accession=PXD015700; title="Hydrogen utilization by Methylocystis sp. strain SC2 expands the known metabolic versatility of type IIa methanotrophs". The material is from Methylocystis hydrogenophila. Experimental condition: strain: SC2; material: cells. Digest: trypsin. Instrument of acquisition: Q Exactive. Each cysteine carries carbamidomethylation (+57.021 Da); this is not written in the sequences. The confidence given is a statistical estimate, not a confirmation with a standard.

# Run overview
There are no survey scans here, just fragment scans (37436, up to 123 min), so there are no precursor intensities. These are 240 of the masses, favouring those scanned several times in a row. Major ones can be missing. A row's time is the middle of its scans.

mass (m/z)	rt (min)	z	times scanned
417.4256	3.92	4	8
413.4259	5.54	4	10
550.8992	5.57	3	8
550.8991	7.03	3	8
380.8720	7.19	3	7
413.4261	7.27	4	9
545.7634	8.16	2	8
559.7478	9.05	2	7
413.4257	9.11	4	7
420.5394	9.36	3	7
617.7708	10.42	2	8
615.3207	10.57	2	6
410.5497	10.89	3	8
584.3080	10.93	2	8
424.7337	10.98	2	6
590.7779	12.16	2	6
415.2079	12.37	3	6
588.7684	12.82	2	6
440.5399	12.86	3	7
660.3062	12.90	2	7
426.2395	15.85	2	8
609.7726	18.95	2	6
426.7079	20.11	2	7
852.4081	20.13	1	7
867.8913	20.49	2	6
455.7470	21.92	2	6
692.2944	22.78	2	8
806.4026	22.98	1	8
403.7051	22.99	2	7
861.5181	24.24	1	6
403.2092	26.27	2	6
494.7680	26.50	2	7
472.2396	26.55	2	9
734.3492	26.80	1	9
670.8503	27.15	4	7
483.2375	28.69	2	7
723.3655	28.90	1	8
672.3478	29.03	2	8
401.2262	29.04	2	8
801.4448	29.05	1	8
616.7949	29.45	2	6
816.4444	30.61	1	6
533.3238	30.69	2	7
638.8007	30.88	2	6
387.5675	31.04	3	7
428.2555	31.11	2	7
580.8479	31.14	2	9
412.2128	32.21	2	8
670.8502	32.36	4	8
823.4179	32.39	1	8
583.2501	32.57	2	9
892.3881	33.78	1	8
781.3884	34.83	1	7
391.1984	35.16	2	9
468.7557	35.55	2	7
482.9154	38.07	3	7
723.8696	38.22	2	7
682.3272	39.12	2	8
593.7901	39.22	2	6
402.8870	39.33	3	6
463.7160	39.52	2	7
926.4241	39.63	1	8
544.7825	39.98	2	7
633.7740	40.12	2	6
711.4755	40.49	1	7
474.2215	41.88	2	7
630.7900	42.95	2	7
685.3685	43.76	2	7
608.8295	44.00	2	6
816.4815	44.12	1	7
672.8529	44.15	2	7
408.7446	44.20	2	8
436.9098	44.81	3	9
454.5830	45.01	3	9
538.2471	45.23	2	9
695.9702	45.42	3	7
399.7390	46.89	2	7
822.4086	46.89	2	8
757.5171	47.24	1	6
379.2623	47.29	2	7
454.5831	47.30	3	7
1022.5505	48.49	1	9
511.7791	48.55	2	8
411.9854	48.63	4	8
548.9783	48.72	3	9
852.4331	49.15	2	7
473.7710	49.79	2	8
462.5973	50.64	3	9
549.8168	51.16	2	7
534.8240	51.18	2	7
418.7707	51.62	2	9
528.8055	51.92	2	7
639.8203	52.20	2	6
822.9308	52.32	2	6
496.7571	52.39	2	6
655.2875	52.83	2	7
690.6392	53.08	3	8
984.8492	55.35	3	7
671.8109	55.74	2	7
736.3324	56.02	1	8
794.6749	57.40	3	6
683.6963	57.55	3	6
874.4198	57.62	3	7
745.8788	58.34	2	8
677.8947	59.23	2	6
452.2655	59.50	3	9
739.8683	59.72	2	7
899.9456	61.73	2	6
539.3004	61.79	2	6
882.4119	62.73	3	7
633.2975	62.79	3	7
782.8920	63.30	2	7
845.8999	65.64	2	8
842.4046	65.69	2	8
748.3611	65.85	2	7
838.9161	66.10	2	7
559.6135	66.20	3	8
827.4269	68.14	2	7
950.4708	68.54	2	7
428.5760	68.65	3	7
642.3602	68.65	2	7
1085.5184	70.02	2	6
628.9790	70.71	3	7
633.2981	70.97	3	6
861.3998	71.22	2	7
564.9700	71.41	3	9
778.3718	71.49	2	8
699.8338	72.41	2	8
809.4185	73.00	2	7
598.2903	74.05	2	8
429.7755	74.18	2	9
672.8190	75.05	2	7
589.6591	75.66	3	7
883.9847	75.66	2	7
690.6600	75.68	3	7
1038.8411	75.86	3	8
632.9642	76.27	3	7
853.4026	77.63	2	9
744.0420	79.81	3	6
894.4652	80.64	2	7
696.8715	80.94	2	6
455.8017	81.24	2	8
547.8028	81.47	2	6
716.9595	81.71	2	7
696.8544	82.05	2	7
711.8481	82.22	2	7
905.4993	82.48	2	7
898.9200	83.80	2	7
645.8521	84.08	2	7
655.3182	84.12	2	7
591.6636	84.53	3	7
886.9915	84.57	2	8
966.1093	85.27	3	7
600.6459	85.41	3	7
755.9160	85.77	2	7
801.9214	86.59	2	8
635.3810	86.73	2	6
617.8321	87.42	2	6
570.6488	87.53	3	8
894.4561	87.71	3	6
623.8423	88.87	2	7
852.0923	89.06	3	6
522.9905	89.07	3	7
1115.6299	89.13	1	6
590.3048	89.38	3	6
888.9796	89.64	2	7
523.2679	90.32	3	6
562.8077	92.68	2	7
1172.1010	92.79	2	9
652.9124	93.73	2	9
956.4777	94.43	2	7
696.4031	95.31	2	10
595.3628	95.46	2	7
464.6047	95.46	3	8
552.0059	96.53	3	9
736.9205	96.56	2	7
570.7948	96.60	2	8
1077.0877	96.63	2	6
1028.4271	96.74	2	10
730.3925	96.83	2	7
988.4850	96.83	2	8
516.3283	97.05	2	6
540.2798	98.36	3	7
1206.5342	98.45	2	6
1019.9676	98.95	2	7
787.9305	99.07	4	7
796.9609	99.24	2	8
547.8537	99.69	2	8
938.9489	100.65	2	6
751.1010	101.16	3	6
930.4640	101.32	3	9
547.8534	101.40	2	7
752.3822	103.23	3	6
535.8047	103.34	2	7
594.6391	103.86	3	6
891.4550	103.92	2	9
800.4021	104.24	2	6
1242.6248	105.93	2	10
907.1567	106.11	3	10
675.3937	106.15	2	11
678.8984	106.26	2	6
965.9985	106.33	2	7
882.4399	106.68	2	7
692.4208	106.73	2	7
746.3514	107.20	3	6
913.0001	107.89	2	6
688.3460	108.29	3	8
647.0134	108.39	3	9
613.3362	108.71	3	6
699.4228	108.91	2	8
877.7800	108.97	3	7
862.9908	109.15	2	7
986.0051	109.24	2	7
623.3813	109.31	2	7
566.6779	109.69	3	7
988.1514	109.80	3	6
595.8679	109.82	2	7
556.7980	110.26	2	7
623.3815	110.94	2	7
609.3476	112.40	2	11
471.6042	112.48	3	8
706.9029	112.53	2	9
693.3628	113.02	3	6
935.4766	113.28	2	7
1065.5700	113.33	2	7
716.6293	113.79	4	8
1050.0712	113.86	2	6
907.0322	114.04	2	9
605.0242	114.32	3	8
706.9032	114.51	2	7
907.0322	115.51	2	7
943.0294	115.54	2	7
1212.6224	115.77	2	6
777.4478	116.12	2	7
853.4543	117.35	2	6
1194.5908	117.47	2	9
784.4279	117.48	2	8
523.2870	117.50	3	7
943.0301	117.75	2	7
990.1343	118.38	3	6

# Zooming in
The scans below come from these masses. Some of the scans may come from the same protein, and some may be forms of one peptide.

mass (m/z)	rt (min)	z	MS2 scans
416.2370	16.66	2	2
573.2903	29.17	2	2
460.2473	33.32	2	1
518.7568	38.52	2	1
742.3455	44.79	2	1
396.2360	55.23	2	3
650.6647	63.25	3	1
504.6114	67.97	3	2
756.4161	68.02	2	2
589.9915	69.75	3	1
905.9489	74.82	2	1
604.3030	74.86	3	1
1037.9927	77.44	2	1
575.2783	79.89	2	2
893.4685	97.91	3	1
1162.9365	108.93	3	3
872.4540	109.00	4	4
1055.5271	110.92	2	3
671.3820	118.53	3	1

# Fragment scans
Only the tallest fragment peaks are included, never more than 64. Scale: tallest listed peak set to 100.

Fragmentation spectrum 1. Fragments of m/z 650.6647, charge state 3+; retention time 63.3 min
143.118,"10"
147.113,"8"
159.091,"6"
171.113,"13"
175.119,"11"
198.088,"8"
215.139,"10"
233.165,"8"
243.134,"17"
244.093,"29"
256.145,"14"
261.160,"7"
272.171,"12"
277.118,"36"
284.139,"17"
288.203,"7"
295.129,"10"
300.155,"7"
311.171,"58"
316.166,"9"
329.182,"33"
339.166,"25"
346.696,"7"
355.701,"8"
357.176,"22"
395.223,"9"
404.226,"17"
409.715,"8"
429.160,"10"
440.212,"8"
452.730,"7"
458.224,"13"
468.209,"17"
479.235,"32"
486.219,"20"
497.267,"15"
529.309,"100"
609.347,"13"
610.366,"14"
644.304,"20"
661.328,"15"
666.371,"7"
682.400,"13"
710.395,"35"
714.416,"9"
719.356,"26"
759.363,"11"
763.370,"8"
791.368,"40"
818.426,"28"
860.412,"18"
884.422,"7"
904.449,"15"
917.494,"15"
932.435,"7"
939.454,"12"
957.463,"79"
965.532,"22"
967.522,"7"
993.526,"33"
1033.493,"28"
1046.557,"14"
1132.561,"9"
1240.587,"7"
What it could be:
1. GRPGIQTPWPTDDPGLSR (0.90)
Matched peaks: 529.309: y5, 957.463: y9, 710.395: b7, 993.526: b9, 479.235: y9++, 965.532: a9, 860.412: y8, 404.226: b8++, 497.267: b9++, 682.400: a7, 609.347: b6, 939.454: y9-H2O, 759.363: y7, 175.119: y1, 429.160: internal PTDD, 395.223: b8-H2O++, 355.701: b7++, 346.696: b7-H2O++, 1240.587: y11, 159.091: imm W

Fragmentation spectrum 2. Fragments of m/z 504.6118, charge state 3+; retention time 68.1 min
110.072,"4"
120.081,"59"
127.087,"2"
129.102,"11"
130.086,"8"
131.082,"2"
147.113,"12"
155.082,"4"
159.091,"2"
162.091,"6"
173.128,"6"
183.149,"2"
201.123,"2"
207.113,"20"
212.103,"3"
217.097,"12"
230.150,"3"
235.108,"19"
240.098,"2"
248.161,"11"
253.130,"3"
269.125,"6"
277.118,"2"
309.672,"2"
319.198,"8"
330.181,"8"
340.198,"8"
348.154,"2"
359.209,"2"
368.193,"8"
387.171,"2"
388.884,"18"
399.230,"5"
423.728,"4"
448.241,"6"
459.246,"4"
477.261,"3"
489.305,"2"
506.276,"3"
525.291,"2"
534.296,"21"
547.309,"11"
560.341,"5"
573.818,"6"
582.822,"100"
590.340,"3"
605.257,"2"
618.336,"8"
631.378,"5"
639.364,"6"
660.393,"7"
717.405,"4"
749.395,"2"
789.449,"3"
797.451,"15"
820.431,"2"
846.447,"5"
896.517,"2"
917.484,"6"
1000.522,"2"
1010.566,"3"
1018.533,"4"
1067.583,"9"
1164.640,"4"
What it could be:
1. FSLPGGGVHIVEATK (0.99)
Matched peaks: 582.822: y12++, 120.081: imm F, 534.296: y11++, 207.113: a2, 235.108: b2, 388.884: y12+++, 797.451: y7, 217.097: b2-H2O, 147.113: y1, 248.161: y2, 547.309: y5, 129.102: y1-H2O, 1067.583: y11, 368.193: internal PGGGV, 330.181: b3-H2O, 319.198: y3, 130.086: y1-NH3, 660.393: y6, 573.818: y12-H2O++, 639.364: y13++, 269.125: internal PGGG, 173.128: internal SL-CO, 448.241: y4, 399.230: y7++, 1164.640: y12, 155.082: internal PG, 110.072: imm H, 230.150: y2-H2O, 212.103: internal PGG, 1010.566: y10, 201.123: internal SL, 896.517: y8, 127.087: internal PG-CO, 525.291: y11-H2O++

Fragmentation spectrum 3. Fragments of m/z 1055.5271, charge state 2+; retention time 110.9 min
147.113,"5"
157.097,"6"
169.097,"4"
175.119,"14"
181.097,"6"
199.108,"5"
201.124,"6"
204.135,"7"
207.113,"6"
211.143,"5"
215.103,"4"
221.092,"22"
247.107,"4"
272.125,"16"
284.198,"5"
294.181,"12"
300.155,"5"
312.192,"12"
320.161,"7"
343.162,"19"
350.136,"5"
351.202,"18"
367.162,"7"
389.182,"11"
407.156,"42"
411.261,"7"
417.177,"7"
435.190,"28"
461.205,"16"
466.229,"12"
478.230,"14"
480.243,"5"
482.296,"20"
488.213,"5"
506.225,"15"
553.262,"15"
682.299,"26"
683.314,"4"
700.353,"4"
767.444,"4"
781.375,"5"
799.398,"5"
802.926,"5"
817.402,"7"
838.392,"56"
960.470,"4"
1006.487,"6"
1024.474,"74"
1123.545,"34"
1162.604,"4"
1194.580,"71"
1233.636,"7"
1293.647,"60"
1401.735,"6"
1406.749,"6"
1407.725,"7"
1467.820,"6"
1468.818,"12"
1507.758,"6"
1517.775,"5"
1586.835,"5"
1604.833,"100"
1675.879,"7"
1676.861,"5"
What it could be:
1. YGVDAPTIVAVWGVESDFGK (0.99)
Matched peaks: 1604.833: y15, 1024.474: y9, 1194.580: y11, 1293.647: y12, 838.392: y8, 407.156: internal SDFG, 1123.545: y10, 435.190: b4, 682.299: y6, 221.092: b2, 482.296: internal PTIVA, 343.162: internal GVDA, 351.202: y3, 272.125: internal GVD, 506.225: b5, 553.262: y5, 478.230: a5, 312.192: internal PTI, 294.181: internal PTI-H2O, 466.229: y4, 204.135: y2, 411.261: internal PTIV, 320.161: b3, 1675.879: y16, 417.177: b4-H2O, 817.402: b8, 1406.749: y13, 157.097: internal GV, 181.097: internal PT-H2O, 147.113: y1, 488.213: b5-H2O, 284.198: internal IVA, 350.136: internal SDF, 802.926: y15++, 199.108: internal PT, 1586.835: y15-H2O, 781.375: y7, 799.398: b8-H2O, 169.097: internal AP, 215.103: internal VD

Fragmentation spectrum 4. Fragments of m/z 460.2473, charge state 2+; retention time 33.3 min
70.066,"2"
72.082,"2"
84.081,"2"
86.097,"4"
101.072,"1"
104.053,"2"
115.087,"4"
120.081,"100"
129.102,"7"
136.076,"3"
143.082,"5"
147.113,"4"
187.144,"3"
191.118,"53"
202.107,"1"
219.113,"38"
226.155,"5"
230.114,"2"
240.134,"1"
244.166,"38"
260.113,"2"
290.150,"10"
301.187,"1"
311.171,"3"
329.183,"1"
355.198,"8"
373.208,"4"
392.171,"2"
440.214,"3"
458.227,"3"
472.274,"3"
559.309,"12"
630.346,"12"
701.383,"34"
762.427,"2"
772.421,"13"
What it could be:
1. FAAASVEPK (0.99)
Matched peaks: 120.081: imm F, 191.118: a2, 244.166: y2, 219.113: b2, 701.383: y7, 772.421: y8, 630.346: y6, 559.309: y5, 290.150: b3, 355.198: y3-H2O, 129.102: y1-H2O, 226.155: y2-H2O, 143.082: internal AA, 115.087: internal AA-CO, 373.208: y3, 147.113: y1, 472.274: y4, 72.082: imm V, 70.066: imm P, 84.081: imm K-NH3, 230.114: internal AAS, 329.183: internal AASV

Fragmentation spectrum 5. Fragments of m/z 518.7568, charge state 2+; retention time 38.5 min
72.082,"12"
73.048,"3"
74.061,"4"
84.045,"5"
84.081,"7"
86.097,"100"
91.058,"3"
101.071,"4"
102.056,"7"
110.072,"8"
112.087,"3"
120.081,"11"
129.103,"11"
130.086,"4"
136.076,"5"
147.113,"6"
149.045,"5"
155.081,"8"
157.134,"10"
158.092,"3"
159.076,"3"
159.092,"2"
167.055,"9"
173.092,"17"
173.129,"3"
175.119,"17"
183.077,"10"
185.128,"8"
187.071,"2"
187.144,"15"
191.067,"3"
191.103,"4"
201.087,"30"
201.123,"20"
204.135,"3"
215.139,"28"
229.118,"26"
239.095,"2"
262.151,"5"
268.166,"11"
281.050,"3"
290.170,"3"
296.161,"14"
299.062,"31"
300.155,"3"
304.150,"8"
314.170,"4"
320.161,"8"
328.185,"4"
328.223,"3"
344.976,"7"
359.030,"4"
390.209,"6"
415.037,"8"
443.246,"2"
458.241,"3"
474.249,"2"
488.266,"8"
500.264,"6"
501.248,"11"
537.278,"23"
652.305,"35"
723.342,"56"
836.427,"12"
What it could be:
1. EAIADFQSR (0.99)
Matched peaks: 86.097: imm L/I, 723.342: y6, 652.305: y5, 201.087: b2, 537.278: y4, 173.092: a2, 175.119: y1, 296.161: b3-H2O, 836.427: y7, 120.081: imm F, 157.134: internal AI-CO, 183.077: b2-H2O, 185.128: internal AI, 102.056: a1, 390.209: y3, 262.151: y2, 84.045: imm E-H2O, 101.071: imm Q, 314.170: b3, 300.155: internal IAD, 158.092: y1-NH3, 159.076: internal AD-CO, 112.087: imm R-NH3, 187.071: internal AD

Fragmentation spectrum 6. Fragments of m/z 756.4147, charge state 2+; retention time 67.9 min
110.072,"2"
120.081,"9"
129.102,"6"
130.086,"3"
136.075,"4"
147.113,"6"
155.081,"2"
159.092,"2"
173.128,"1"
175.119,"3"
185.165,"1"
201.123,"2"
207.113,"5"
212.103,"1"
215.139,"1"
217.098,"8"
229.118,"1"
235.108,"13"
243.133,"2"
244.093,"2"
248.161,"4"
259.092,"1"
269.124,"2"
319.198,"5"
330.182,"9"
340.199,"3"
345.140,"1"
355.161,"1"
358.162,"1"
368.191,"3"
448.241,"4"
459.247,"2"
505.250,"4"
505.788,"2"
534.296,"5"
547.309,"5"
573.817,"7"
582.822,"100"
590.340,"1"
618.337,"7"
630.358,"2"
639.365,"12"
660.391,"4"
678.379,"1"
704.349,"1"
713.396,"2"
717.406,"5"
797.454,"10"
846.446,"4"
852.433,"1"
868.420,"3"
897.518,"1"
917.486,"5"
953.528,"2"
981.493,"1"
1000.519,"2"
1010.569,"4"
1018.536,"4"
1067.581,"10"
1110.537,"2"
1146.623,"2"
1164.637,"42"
The same neutral mass as scan 2, in a different charge state and at about the same time. The peaks in common include scan 2's y6, y7, y10, y11, y11++, y12, y12++ and y13++.
What it could be:
1. FSLPGGGVHIVEATK (0.99)
Matched peaks: 582.822: y12++, 1164.637: y12, 235.108: b2, 639.365: y13++, 1067.581: y11, 797.454: y7, 120.081: imm F, 330.182: b3-H2O, 217.098: b2-H2O, 573.817: y12-H2O++, 129.102: y1-H2O, 147.113: y1, 207.113: a2, 534.296: y11++, 547.309: y5, 319.198: y3, 505.250: internal PGGGVH, 248.161: y2, 448.241: y4, 660.391: y6, 1010.569: y10, 130.086: y1-NH3, 368.191: internal PGGGV, 1146.623: y12-H2O, 505.788: y10++, 269.124: internal PGGG, 155.081: internal PG, 110.072: imm H, 630.358: y13-H2O++, 201.123: internal SL, 212.103: internal PGG, 229.118: internal VE, 173.128: internal SL-CO, 852.433: b9

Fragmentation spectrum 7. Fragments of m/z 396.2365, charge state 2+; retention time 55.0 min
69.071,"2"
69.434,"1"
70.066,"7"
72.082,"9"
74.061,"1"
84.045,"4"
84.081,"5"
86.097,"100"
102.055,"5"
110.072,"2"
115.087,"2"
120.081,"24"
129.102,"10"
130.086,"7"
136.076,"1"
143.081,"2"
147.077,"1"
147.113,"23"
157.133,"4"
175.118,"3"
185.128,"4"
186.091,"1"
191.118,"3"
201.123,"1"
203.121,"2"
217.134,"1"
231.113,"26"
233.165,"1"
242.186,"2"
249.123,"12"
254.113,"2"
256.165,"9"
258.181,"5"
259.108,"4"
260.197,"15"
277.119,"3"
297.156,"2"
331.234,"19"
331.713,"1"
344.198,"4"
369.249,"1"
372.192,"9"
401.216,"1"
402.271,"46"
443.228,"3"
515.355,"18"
What it could be:
1. EFIAALK (0.99)
Matched peaks: 86.097: imm L/I, 402.271: y4, 120.081: imm F, 147.113: y1, 331.234: y3, 515.355: y5, 260.197: y2, 249.123: a2, 129.102: y1-H2O, 372.192: b3-H2O, 256.165: internal IAA, 130.086: y1-NH3, 102.055: a1, 258.181: y5++, 84.081: imm K-NH3, 185.128: internal IA, 259.108: b2-H2O, 157.133: internal IA-CO, 84.045: imm E-H2O, 443.228: b4-H2O, 277.119: b2, 242.186: y2-H2O, 143.081: internal AA, 115.087: internal AA-CO, 369.249: internal IAAL, 331.713: y6++

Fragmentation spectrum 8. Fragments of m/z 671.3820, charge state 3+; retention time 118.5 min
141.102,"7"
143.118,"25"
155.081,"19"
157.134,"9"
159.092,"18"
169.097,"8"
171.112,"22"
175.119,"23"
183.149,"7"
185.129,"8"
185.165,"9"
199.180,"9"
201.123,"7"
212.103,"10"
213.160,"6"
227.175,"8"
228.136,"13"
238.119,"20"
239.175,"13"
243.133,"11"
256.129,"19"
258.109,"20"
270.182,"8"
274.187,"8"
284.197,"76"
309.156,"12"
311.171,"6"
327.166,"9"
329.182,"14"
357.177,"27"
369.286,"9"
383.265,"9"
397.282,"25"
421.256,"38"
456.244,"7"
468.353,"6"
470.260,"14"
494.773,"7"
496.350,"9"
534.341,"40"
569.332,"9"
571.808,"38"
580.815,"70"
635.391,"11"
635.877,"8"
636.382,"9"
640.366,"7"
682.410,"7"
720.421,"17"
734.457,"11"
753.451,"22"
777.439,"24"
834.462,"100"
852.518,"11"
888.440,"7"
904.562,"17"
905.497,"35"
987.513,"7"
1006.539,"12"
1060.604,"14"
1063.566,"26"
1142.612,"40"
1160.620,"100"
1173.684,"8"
What it could be:
1. GLLLVEGAVPGTAGGWIFVR (0.99)
Matched peaks: 834.462: y7, 1160.620: y11, 284.197: b3, 580.815: y11++, 1142.612: y11-H2O, 534.341: y4, 571.808: y11-H2O++, 421.256: y3, 905.497: y8, 357.177: internal VEGA, 1063.566: y10, 143.118: a2, 397.282: b4, 777.439: y6, 175.119: y1, 171.112: b2, 753.451: b8, 238.119: internal PGT-H2O, 258.109: internal EGA, 256.129: internal PGT, 155.081: internal PG, 159.092: imm W, 720.421: y5, 228.136: internal GAV, 1006.539: y9, 852.518: b9, 369.286: a4, 185.165: internal LV-CO, 199.180: internal LL-CO, 496.350: b5, 327.166: internal PGTA, 274.187: y2, 227.175: internal LL, 682.410: b7, 494.773: y9-H2O++, 468.353: a5, 213.160: internal LV

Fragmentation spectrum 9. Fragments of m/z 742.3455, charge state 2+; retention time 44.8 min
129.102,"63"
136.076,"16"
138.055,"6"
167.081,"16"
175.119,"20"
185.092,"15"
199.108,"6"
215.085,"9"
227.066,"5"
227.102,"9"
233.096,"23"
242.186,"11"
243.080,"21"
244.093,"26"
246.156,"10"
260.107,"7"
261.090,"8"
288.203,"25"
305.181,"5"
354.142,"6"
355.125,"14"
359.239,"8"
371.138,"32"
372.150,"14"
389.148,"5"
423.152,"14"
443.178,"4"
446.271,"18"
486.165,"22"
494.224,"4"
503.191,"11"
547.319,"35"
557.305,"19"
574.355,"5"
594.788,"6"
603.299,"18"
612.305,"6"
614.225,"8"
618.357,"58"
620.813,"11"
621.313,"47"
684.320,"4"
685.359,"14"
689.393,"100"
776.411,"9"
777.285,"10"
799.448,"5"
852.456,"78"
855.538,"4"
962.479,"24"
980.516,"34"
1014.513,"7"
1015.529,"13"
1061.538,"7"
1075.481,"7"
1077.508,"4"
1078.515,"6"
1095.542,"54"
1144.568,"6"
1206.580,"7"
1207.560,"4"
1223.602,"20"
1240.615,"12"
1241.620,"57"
What it could be: unidentified

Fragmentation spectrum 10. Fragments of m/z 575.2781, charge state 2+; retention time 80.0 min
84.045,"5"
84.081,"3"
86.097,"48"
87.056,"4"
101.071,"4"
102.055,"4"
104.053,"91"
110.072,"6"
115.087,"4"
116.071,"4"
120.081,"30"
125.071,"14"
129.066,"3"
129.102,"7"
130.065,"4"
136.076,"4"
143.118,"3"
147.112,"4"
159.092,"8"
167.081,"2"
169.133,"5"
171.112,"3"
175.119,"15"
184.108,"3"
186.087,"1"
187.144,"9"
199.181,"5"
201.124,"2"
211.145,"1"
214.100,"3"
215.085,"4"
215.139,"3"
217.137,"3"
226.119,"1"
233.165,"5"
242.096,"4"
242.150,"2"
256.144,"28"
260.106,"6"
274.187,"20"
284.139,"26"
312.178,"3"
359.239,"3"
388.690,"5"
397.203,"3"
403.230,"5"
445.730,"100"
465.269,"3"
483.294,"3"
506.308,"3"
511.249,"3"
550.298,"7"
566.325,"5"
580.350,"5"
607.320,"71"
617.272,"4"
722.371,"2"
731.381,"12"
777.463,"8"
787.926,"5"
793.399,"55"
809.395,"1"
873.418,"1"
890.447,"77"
What it could be:
1. AGMPWGFEVR (0.99)
Matched peaks: 445.730: y7++, 104.053: imm M, 890.447: y7, 607.320: y5, 793.399: y6, 120.081: imm F, 256.144: internal PW-CO, 284.139: internal PW, 274.187: y2, 175.119: y1, 159.092: imm W, 550.298: y4, 260.106: b3, 84.045: imm E-H2O, 403.230: y3, 388.690: y6-NH3++, 102.055: imm E, 242.096: b3-H2O, 617.272: internal PWGFE, 101.071: a2, 129.066: b2, 511.249: y8++, 397.203: y6++, 873.418: y7-NH3

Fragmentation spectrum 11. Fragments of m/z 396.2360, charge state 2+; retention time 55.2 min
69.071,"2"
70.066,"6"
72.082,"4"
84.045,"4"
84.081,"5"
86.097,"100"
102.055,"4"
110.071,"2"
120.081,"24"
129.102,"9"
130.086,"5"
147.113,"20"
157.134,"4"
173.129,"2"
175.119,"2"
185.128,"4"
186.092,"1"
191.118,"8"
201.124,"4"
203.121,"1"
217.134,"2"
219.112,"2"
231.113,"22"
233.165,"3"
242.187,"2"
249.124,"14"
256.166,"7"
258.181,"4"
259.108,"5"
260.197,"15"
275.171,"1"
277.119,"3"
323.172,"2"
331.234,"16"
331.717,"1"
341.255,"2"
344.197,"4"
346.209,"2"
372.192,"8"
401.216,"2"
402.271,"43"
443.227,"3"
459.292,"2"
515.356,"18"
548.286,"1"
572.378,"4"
Same precursor as scan 7 and at about the same time. The peaks in common include scan 7's b2, y1, y2, y3, y4, y5, y5++ and y6++.
What it could be:
1. EFIAALK (0.99)
Matched peaks: 86.097: imm L/I, 402.271: y4, 120.081: imm F, 147.113: y1, 515.356: y5, 331.234: y3, 260.197: y2, 249.124: a2, 129.102: y1-H2O, 372.192: b3-H2O, 256.166: internal IAA, 130.086: y1-NH3, 84.081: imm K-NH3, 259.108: b2-H2O, 157.134: internal IA-CO, 102.055: a1, 185.128: internal IA, 84.045: imm E-H2O, 258.181: y5++, 277.119: b2, 443.227: b4-H2O, 242.187: y2-H2O, 331.717: y6++

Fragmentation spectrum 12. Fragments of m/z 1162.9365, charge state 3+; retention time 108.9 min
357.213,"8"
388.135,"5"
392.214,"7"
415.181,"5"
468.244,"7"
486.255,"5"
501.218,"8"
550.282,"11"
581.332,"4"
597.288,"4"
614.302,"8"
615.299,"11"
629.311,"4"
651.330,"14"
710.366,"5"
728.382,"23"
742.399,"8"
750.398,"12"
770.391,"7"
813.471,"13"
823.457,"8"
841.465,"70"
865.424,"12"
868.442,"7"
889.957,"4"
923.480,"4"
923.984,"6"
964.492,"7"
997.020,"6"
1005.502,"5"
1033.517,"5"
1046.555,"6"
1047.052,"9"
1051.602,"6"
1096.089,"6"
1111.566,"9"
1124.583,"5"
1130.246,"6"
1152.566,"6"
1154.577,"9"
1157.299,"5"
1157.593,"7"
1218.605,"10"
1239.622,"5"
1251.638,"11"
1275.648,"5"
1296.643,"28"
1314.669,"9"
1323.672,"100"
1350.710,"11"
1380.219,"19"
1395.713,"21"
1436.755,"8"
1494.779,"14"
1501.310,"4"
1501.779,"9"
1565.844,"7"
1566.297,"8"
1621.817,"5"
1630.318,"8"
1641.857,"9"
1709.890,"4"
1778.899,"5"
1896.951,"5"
What it could be:
1. VKEEELLPIGAEITADHFVVGQFVDVTGTSTGK (0.99)
Matched peaks: 1323.672: y26++, 841.465: b7, 1296.643: y13, 728.382: b6, 1395.713: y14, 1380.219: y27++, 651.330: y7, 1494.779: y15, 813.471: a7, 750.398: y8, 865.424: y9, 615.299: b5, 550.282: y6, 1218.605: y24++, 1047.052: b19++ 13C, 1641.857: y16, 1314.669: y26-H2O++, 1154.577: y22++, 1111.566: y11, 1436.755: y28++, 501.218: internal EEEL, 357.213: b3, 1630.318: y31++, 823.457: b7-H2O, 468.244: b4-H2O, 392.214: y4, 964.492: y10, 1046.555: b19++, 997.020: b18++, 1051.602: b9, 1096.089: b20++, 923.984: b17++ 13C, 710.366: b6-H2O, 1239.622: y12, 1778.899: y17, 388.135: internal EEE, 486.255: b4, 1033.517: y20++, 1621.817: y31-NH3++, 581.332: b11-H2O++, 923.480: b17++, 597.288: b5-H2O, 889.957: y17++

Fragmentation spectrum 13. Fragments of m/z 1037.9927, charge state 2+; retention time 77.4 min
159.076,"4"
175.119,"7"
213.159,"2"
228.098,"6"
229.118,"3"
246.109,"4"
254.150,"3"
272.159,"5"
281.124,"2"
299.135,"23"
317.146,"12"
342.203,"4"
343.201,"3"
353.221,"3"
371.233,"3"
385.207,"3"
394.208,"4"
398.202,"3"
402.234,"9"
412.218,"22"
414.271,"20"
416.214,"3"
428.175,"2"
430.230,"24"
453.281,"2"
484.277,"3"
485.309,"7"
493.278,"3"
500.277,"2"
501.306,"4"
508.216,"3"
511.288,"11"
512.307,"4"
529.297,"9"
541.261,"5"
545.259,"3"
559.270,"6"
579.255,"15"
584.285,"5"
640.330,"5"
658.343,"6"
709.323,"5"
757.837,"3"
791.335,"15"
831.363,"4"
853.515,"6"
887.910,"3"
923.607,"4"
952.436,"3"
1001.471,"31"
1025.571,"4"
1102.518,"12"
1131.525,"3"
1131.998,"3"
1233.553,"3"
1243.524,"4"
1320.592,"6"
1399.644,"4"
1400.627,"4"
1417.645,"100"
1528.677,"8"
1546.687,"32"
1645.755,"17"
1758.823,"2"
What it could be:
1. SASALVEPSMTPLPDASMDR (0.99)
Matched peaks: 1417.645: y13, 1546.687: y14, 1001.471: y9, 430.230: b5, 299.135: b4-H2O, 412.218: b5-H2O, 1645.755: y15, 791.335: y7, 579.255: y5, 317.146: b4, 1102.518: y10, 511.288: b6-H2O, 402.234: a5, 529.297: b6, 1528.677: y14-H2O, 175.119: y1, 658.343: b7, 228.098: b3-H2O, 1320.592: y12, 640.330: b7-H2O, 272.159: internal SAL, 709.323: y13++, 342.203: internal LVE, 1399.644: y13-H2O, 159.076: b2, 246.109: b3, 1400.627: y13-NH3, 501.306: a6, 1233.553: y11, 508.216: y4, 254.150: internal SAL-H2O, 229.118: internal VE, 213.159: internal LV

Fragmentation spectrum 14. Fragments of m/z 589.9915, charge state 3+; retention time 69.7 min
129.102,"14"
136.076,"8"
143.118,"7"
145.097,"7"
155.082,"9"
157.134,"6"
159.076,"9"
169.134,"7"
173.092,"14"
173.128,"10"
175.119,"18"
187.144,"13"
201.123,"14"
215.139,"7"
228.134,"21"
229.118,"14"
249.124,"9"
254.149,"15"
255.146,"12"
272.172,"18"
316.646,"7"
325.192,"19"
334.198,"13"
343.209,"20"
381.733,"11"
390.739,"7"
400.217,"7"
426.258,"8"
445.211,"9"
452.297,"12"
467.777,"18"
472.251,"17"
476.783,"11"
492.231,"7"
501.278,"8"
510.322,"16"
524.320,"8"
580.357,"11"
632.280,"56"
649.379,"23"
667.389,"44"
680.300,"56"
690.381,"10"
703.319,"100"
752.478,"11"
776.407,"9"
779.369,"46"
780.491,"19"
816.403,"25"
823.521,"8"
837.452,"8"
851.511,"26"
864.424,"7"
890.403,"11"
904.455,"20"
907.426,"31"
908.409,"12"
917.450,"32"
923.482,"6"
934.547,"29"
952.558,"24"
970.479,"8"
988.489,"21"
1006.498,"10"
What it could be:
1. RPVVQSLATLACEAPR (0.99)
Matched peaks: 703.319: y6, 632.280: y5, 667.389: b6, 917.450: y8, 934.547: b9-H2O, 851.511: b8, 816.403: y7, 952.558: b9, 649.379: b6-H2O, 988.489: y9, 228.134: internal VQ, 343.209: y3, 325.192: b6-H2O++, 467.777: b9-H2O++, 175.119: y1, 272.172: y2, 472.251: y4, 201.123: internal SL, 173.092: internal AT, 334.198: b6++, 187.144: internal TL-CO, 452.297: b4, 255.146: y2-NH3, 476.783: b9++, 580.357: b5, 381.733: b7-H2O++, 173.128: internal SL-CO, 155.082: internal AT-H2O, 426.258: b8++, 970.479: y9-H2O, 524.320: b10-H2O++, 316.646: y5++, 400.217: internal QSLA, 145.097: internal AT-CO, 215.139: internal TL, 390.739: b7++

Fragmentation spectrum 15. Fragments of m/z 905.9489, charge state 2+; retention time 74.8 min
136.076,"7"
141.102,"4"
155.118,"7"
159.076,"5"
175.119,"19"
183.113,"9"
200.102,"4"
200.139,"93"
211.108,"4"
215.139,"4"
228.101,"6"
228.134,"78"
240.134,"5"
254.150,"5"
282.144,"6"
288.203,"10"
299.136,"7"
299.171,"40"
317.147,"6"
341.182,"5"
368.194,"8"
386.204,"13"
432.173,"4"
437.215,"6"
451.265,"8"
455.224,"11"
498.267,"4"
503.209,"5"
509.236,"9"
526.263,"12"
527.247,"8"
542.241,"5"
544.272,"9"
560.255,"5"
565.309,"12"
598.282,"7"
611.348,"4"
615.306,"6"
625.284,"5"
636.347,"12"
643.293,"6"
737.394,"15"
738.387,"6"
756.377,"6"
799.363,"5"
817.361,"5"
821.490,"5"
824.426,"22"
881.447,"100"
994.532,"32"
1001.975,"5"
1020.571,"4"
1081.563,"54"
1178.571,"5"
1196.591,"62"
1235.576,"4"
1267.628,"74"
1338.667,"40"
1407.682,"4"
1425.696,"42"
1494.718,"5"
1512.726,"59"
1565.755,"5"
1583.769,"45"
What it could be:
1. NIASSAADSLGSTANYLR (0.99)
Matched peaks: 881.447: y8, 200.139: a2, 228.134: b2, 1267.628: y12, 1196.591: y11, 1512.726: y15, 1081.563: y10, 1583.769: y16, 1425.696: y14, 1338.667: y13, 299.171: b3, 994.532: y9, 824.426: y7, 175.119: y1, 737.394: y6, 386.204: b4, 636.347: y5, 565.309: y4, 526.263: b6-H2O, 455.224: b5-H2O, 288.203: y2, 544.272: b6, 368.194: b4-H2O, 451.265: y3, 527.247: b6-NH3, 136.076: imm Y, 598.282: b7-NH3, 282.144: b3-NH3, 317.147: internal ASSA, 615.306: b7, 1565.755: y16-H2O, 1494.718: y15-H2O, 1178.571: y11-H2O, 817.361: b9, 799.363: b9-H2O, 159.076: internal AS, 211.108: b2-NH3, 1407.682: y14-H2O

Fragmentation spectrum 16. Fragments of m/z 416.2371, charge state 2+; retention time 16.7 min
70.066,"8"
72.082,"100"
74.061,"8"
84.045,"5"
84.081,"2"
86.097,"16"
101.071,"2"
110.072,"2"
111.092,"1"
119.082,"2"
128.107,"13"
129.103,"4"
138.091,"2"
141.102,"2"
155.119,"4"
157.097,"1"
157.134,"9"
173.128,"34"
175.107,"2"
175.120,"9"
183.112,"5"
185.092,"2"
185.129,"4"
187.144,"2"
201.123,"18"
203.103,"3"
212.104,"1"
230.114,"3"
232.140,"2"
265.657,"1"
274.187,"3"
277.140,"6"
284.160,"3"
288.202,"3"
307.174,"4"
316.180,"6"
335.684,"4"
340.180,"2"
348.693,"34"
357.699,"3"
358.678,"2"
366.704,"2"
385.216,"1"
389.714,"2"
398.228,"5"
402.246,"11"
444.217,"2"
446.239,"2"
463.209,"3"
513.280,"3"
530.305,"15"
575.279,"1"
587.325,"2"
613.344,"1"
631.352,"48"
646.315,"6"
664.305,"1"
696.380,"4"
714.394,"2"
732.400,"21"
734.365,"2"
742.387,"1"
What it could be:
1. VTTQNLR (0.99)
Matched peaks: 72.082: imm V, 631.352: y5, 173.128: a2, 732.400: y6, 201.123: b2, 86.097: imm L/I, 530.305: y4, 402.246: y3, 175.120: y1, 74.061: imm T, 316.180: y5++, 84.045: imm Q-NH3, 183.112: b2-H2O, 307.174: y5-H2O++, 203.103: internal TT, 357.699: y6-H2O++, 230.114: internal TQ, 284.160: b3-H2O, 513.280: y4-NH3, 288.202: y2, 366.704: y6++, 101.071: imm Q, 175.107: internal TT-CO, 714.394: y6-H2O, 185.092: internal TT-H2O, 265.657: y4++, 385.216: y3-NH3, 613.344: y5-H2O, 212.104: internal TQ-H2O

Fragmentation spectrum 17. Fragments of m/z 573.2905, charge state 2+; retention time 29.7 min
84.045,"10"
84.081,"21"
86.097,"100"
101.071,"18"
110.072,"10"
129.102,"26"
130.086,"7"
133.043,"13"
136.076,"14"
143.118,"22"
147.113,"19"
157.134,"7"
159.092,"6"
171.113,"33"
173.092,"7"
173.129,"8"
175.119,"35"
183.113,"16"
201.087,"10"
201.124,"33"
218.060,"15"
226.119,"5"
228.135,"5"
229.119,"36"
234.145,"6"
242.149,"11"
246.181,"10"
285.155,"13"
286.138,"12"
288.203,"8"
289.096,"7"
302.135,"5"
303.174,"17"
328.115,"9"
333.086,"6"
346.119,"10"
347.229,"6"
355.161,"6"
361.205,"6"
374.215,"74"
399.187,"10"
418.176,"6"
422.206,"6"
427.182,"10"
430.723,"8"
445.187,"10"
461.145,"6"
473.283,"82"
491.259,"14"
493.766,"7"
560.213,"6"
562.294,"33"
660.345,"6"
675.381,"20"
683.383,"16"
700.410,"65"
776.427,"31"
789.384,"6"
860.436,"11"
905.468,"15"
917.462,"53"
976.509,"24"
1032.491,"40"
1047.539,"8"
What it could be:
1. LDGCQVVAQR (0.99)
Matched peaks: 86.097: imm L/I, 473.283: y4, 374.215: y3, 700.410: y6, 917.462: y8, 1032.491: y9, 229.119: b2, 175.119: y1, 201.124: a2, 101.071: imm Q, 303.174: y2, 683.383: y6-NH3, 218.060: internal GC, 133.043: imm C(cam), 286.138: b3, 860.436: y7, 84.045: imm Q-NH3, 346.119: internal GCQ, 445.187: internal GCQV, 430.723: y7++, 289.096: internal CQ, 461.145: internal DGCQ, 422.206: y7-NH3++, 333.086: internal DGC, 228.135: internal QV
Probably mixed in: VAAETLATTNR (2+, m/z 573.81): 171.113: b2, 242.149: b3, 491.259: y4, 562.294: y5, 675.381: y6, 776.427: y7, 905.468: y8, 976.509: y9, 1047.539: y10

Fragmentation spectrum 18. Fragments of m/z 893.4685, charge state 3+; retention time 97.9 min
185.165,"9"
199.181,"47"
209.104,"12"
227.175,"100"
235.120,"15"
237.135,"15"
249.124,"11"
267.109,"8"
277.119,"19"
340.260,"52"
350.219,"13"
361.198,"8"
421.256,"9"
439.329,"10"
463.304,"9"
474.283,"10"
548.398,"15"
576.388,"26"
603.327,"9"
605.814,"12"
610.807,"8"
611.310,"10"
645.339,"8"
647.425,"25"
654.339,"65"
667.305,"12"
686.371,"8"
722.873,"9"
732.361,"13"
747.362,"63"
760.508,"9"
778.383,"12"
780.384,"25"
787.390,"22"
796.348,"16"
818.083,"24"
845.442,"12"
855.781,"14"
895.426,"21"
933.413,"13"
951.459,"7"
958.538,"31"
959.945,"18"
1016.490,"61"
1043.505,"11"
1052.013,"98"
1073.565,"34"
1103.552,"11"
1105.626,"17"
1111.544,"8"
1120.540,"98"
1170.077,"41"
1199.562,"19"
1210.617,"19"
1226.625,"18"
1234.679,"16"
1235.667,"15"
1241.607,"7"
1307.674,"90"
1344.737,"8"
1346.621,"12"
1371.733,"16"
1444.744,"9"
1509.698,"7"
What it could be:
1. ILIVHALETDEHPHDLLEEIWR (0.99)
Matched peaks: 227.175: b2, 1052.013: y17++, 1120.540: y18++, 1307.674: y10, 654.339: y10++, 1016.490: y16++, 340.260: b3, 199.181: a2, 1170.077: y19++, 1073.565: y8, 958.538: y7, 576.388: b5, 647.425: b6, 780.384: y19+++, 818.083: y20+++, 787.390: y12++, 895.426: y14++, 1210.617: y9, 959.945: y15++, 1226.625: y20++, 1105.626: b10, 1234.679: b11, 1371.733: b12, 235.120: internal HP, 237.135: internal VH, 855.781: y21+++, 350.219: internal IVH, 732.361: y5, 605.814: y9++, 845.442: y6, 209.104: internal HA, 778.383: y12-H2O++, 1043.505: y17-NH3++, 474.283: y3, 439.329: b4, 463.304: internal LIVH, 421.256: internal IVHA, 722.873: y11++, 760.508: b7, 603.327: y4, 1444.744: y11, 361.198: y2, 645.339: y10-H2O++, 686.371: b12++, 1111.544: y18-H2O++, 267.109: internal EH

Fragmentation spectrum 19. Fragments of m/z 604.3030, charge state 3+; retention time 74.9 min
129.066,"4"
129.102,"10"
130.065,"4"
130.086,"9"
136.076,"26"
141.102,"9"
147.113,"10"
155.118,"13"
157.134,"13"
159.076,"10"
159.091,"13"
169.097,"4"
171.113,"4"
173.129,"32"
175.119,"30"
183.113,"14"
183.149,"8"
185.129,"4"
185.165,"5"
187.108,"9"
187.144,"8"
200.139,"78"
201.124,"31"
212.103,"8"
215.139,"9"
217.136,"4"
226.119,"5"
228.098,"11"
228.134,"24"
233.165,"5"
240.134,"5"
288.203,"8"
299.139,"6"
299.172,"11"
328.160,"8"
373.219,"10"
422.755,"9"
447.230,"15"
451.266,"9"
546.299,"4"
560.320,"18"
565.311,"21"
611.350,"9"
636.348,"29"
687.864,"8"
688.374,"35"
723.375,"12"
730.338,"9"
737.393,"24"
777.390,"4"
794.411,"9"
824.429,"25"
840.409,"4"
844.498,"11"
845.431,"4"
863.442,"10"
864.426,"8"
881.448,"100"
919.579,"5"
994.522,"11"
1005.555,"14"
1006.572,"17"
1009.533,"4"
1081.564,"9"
The same neutral mass as scan 15, at another charge and at about the same time. The peaks in common include scan 15's y3, y4, y5, y6, y7, y8, y9 and y10.
What it could be:
1. NIASSAADSLGSTANYLR (0.99)
Matched peaks: 881.448: y8, 200.139: a2, 173.129: internal SL-CO, 201.124: internal SL, 175.119: y1, 636.348: y5, 136.076: imm Y, 824.429: y7, 228.134: b2, 737.393: y6, 565.311: y4, 183.113: internal SL-H2O, 157.134: internal IA-CO, 994.522: y9, 299.172: b3, 159.076: internal AS, 863.442: y8-H2O, 1081.564: y10, 730.338: b8, 451.266: y3, 864.426: y8-NH3, 288.203: y2, 171.113: internal LG, 840.409: y17-NH3++, 185.129: internal IA
Probably mixed in: AAGGAVIGGLGGAGIGALASGGR (3+, m/z 604.00): 328.160: b5, 447.230: y5, 560.320: y6, 688.374: y8

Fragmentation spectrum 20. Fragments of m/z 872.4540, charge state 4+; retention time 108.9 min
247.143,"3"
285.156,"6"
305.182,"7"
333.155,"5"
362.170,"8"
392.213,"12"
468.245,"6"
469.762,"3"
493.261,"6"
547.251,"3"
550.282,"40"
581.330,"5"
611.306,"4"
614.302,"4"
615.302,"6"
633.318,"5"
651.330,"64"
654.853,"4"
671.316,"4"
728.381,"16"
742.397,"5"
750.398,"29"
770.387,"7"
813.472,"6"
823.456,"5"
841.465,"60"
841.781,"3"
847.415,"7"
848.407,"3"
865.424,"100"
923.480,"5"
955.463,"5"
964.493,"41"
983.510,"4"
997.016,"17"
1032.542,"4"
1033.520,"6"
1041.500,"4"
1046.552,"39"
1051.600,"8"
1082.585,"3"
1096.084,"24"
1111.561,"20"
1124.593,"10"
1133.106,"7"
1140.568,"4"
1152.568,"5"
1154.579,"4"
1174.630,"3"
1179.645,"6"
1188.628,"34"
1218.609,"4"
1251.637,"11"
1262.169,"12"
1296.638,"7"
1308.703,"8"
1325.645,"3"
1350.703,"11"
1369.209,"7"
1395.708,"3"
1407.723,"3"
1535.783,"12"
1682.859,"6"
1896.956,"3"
The same neutral mass as scan 12, in a different charge state and at about the same time. Recurring here: that scan's y9, y10, y11, y13, y14, y20++, y22++ and y24++.
What it could be:
1. VKEEELLPIGAEITADHFVVGQFVDVTGTSTGK (0.99)
Matched peaks: 865.424: y9, 651.330: y7, 841.465: b7, 964.493: y10, 550.282: y6, 1046.552: b19++, 1188.628: b22++, 750.398: y8, 1096.084: b20++, 1111.561: y11, 997.016: b18++, 728.381: b6, 1262.169: b23++, 392.213: y4, 1124.593: b21++, 362.170: internal FVD, 1051.600: b9, 1308.703: b12, 847.415: y9-H2O, 305.182: y3, 1296.638: y13, 1369.209: b25++, 285.156: internal VGQ, 493.261: y5, 615.302: b5, 468.245: b4-H2O, 1033.520: y20++, 813.472: a7, 823.456: b7-H2O, 333.155: internal GQF, 923.480: b17++, 633.318: y7-H2O, 581.330: b11-H2O++, 654.853: b12++, 611.306: y12-H2O++, 1032.542: b29+++, 1218.609: y24++, 1154.579: y22++, 247.143: internal FV, 848.407: y9-NH3, 1395.708: y14, 469.762: b8++, 841.781: b23+++

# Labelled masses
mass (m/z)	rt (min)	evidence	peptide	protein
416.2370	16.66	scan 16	VTTQNLR	rplC
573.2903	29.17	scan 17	LDGCQVVAQR	rplC
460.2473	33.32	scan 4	FAAASVEPK	rplC
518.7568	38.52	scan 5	EAIADFQSR	Lytic murein transglycosylase (A0ABX6ELF0)
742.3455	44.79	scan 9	no label	-
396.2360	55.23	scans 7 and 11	EFIAALK	Lytic murein transglycosylase (A0ABX6ELF0)
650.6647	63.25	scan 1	GRPGIQTPWPTDDPGLSR	Lytic murein transglycosylase (A0ABX6ELF0)
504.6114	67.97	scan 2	FSLPGGGVHIVEATK	Class I SAM-dependent methyltransferase (A0ABX6EL80)
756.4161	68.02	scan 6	FSLPGGGVHIVEATK	Class I SAM-dependent methyltransferase (A0ABX6EL80)
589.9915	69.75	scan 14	RPVVQSLATLACEAPR	Lytic murein transglycosylase (A0ABX6ELF0)
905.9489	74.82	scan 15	NIASSAADSLGSTANYLR	a variant or close relative of Lytic murein transglycosylase (A0ABX6ELF0)
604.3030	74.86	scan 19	NIASSAADSLGSTANYLR	a variant or close relative of Lytic murein transglycosylase (A0ABX6ELF0)
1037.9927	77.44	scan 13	SASALVEPSMTPLPDASMDR	Class I SAM-dependent methyltransferase (A0ABX6EL80)
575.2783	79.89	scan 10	AGMPWGFEVR	Lytic murein transglycosylase (A0ABX6ELF0)
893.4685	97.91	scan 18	ILIVHALETDEHPHDLLEEIWR	Class I SAM-dependent methyltransferase (A0ABX6EL80)
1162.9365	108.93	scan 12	VKEEELLPIGAEITADHFVVGQFVDVTGTSTGK	rplC
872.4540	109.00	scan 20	VKEEELLPIGAEITADHFVVGQFVDVTGTSTGK	rplC
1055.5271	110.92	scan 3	YGVDAPTIVAVWGVESDFGK	Lytic murein transglycosylase (A0ABX6ELF0)
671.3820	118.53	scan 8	GLLLVEGAVPGTAGGWIFVR	rplC

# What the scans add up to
- Scans 1, 3, 5, 7, 10, 11, 14, 15 and 19: 7 peptides of Lytic murein transglycosylase (F7D13_13310, A0ABX6ELF0, Methylocystis rosea) or of its close relatives.
- Scans 2, 6, 13 and 18: 3 peptides of Class I SAM-dependent methyltransferase (F7D13_12345, A0ABX6EL80, Methylocystis rosea). These scans cover residues 82-123 and 203-217 of its 251 residues.
- Scans 4, 8, 12, 16, 17 and 20: 5 peptides of Large ribosomal subunit protein uL3 (rplC, A0A3G8M6I9, Methylocystis rosea). These scans cover residues 30-39, 69-77, 85-117, 171-177 and 186-205 of its 245 residues.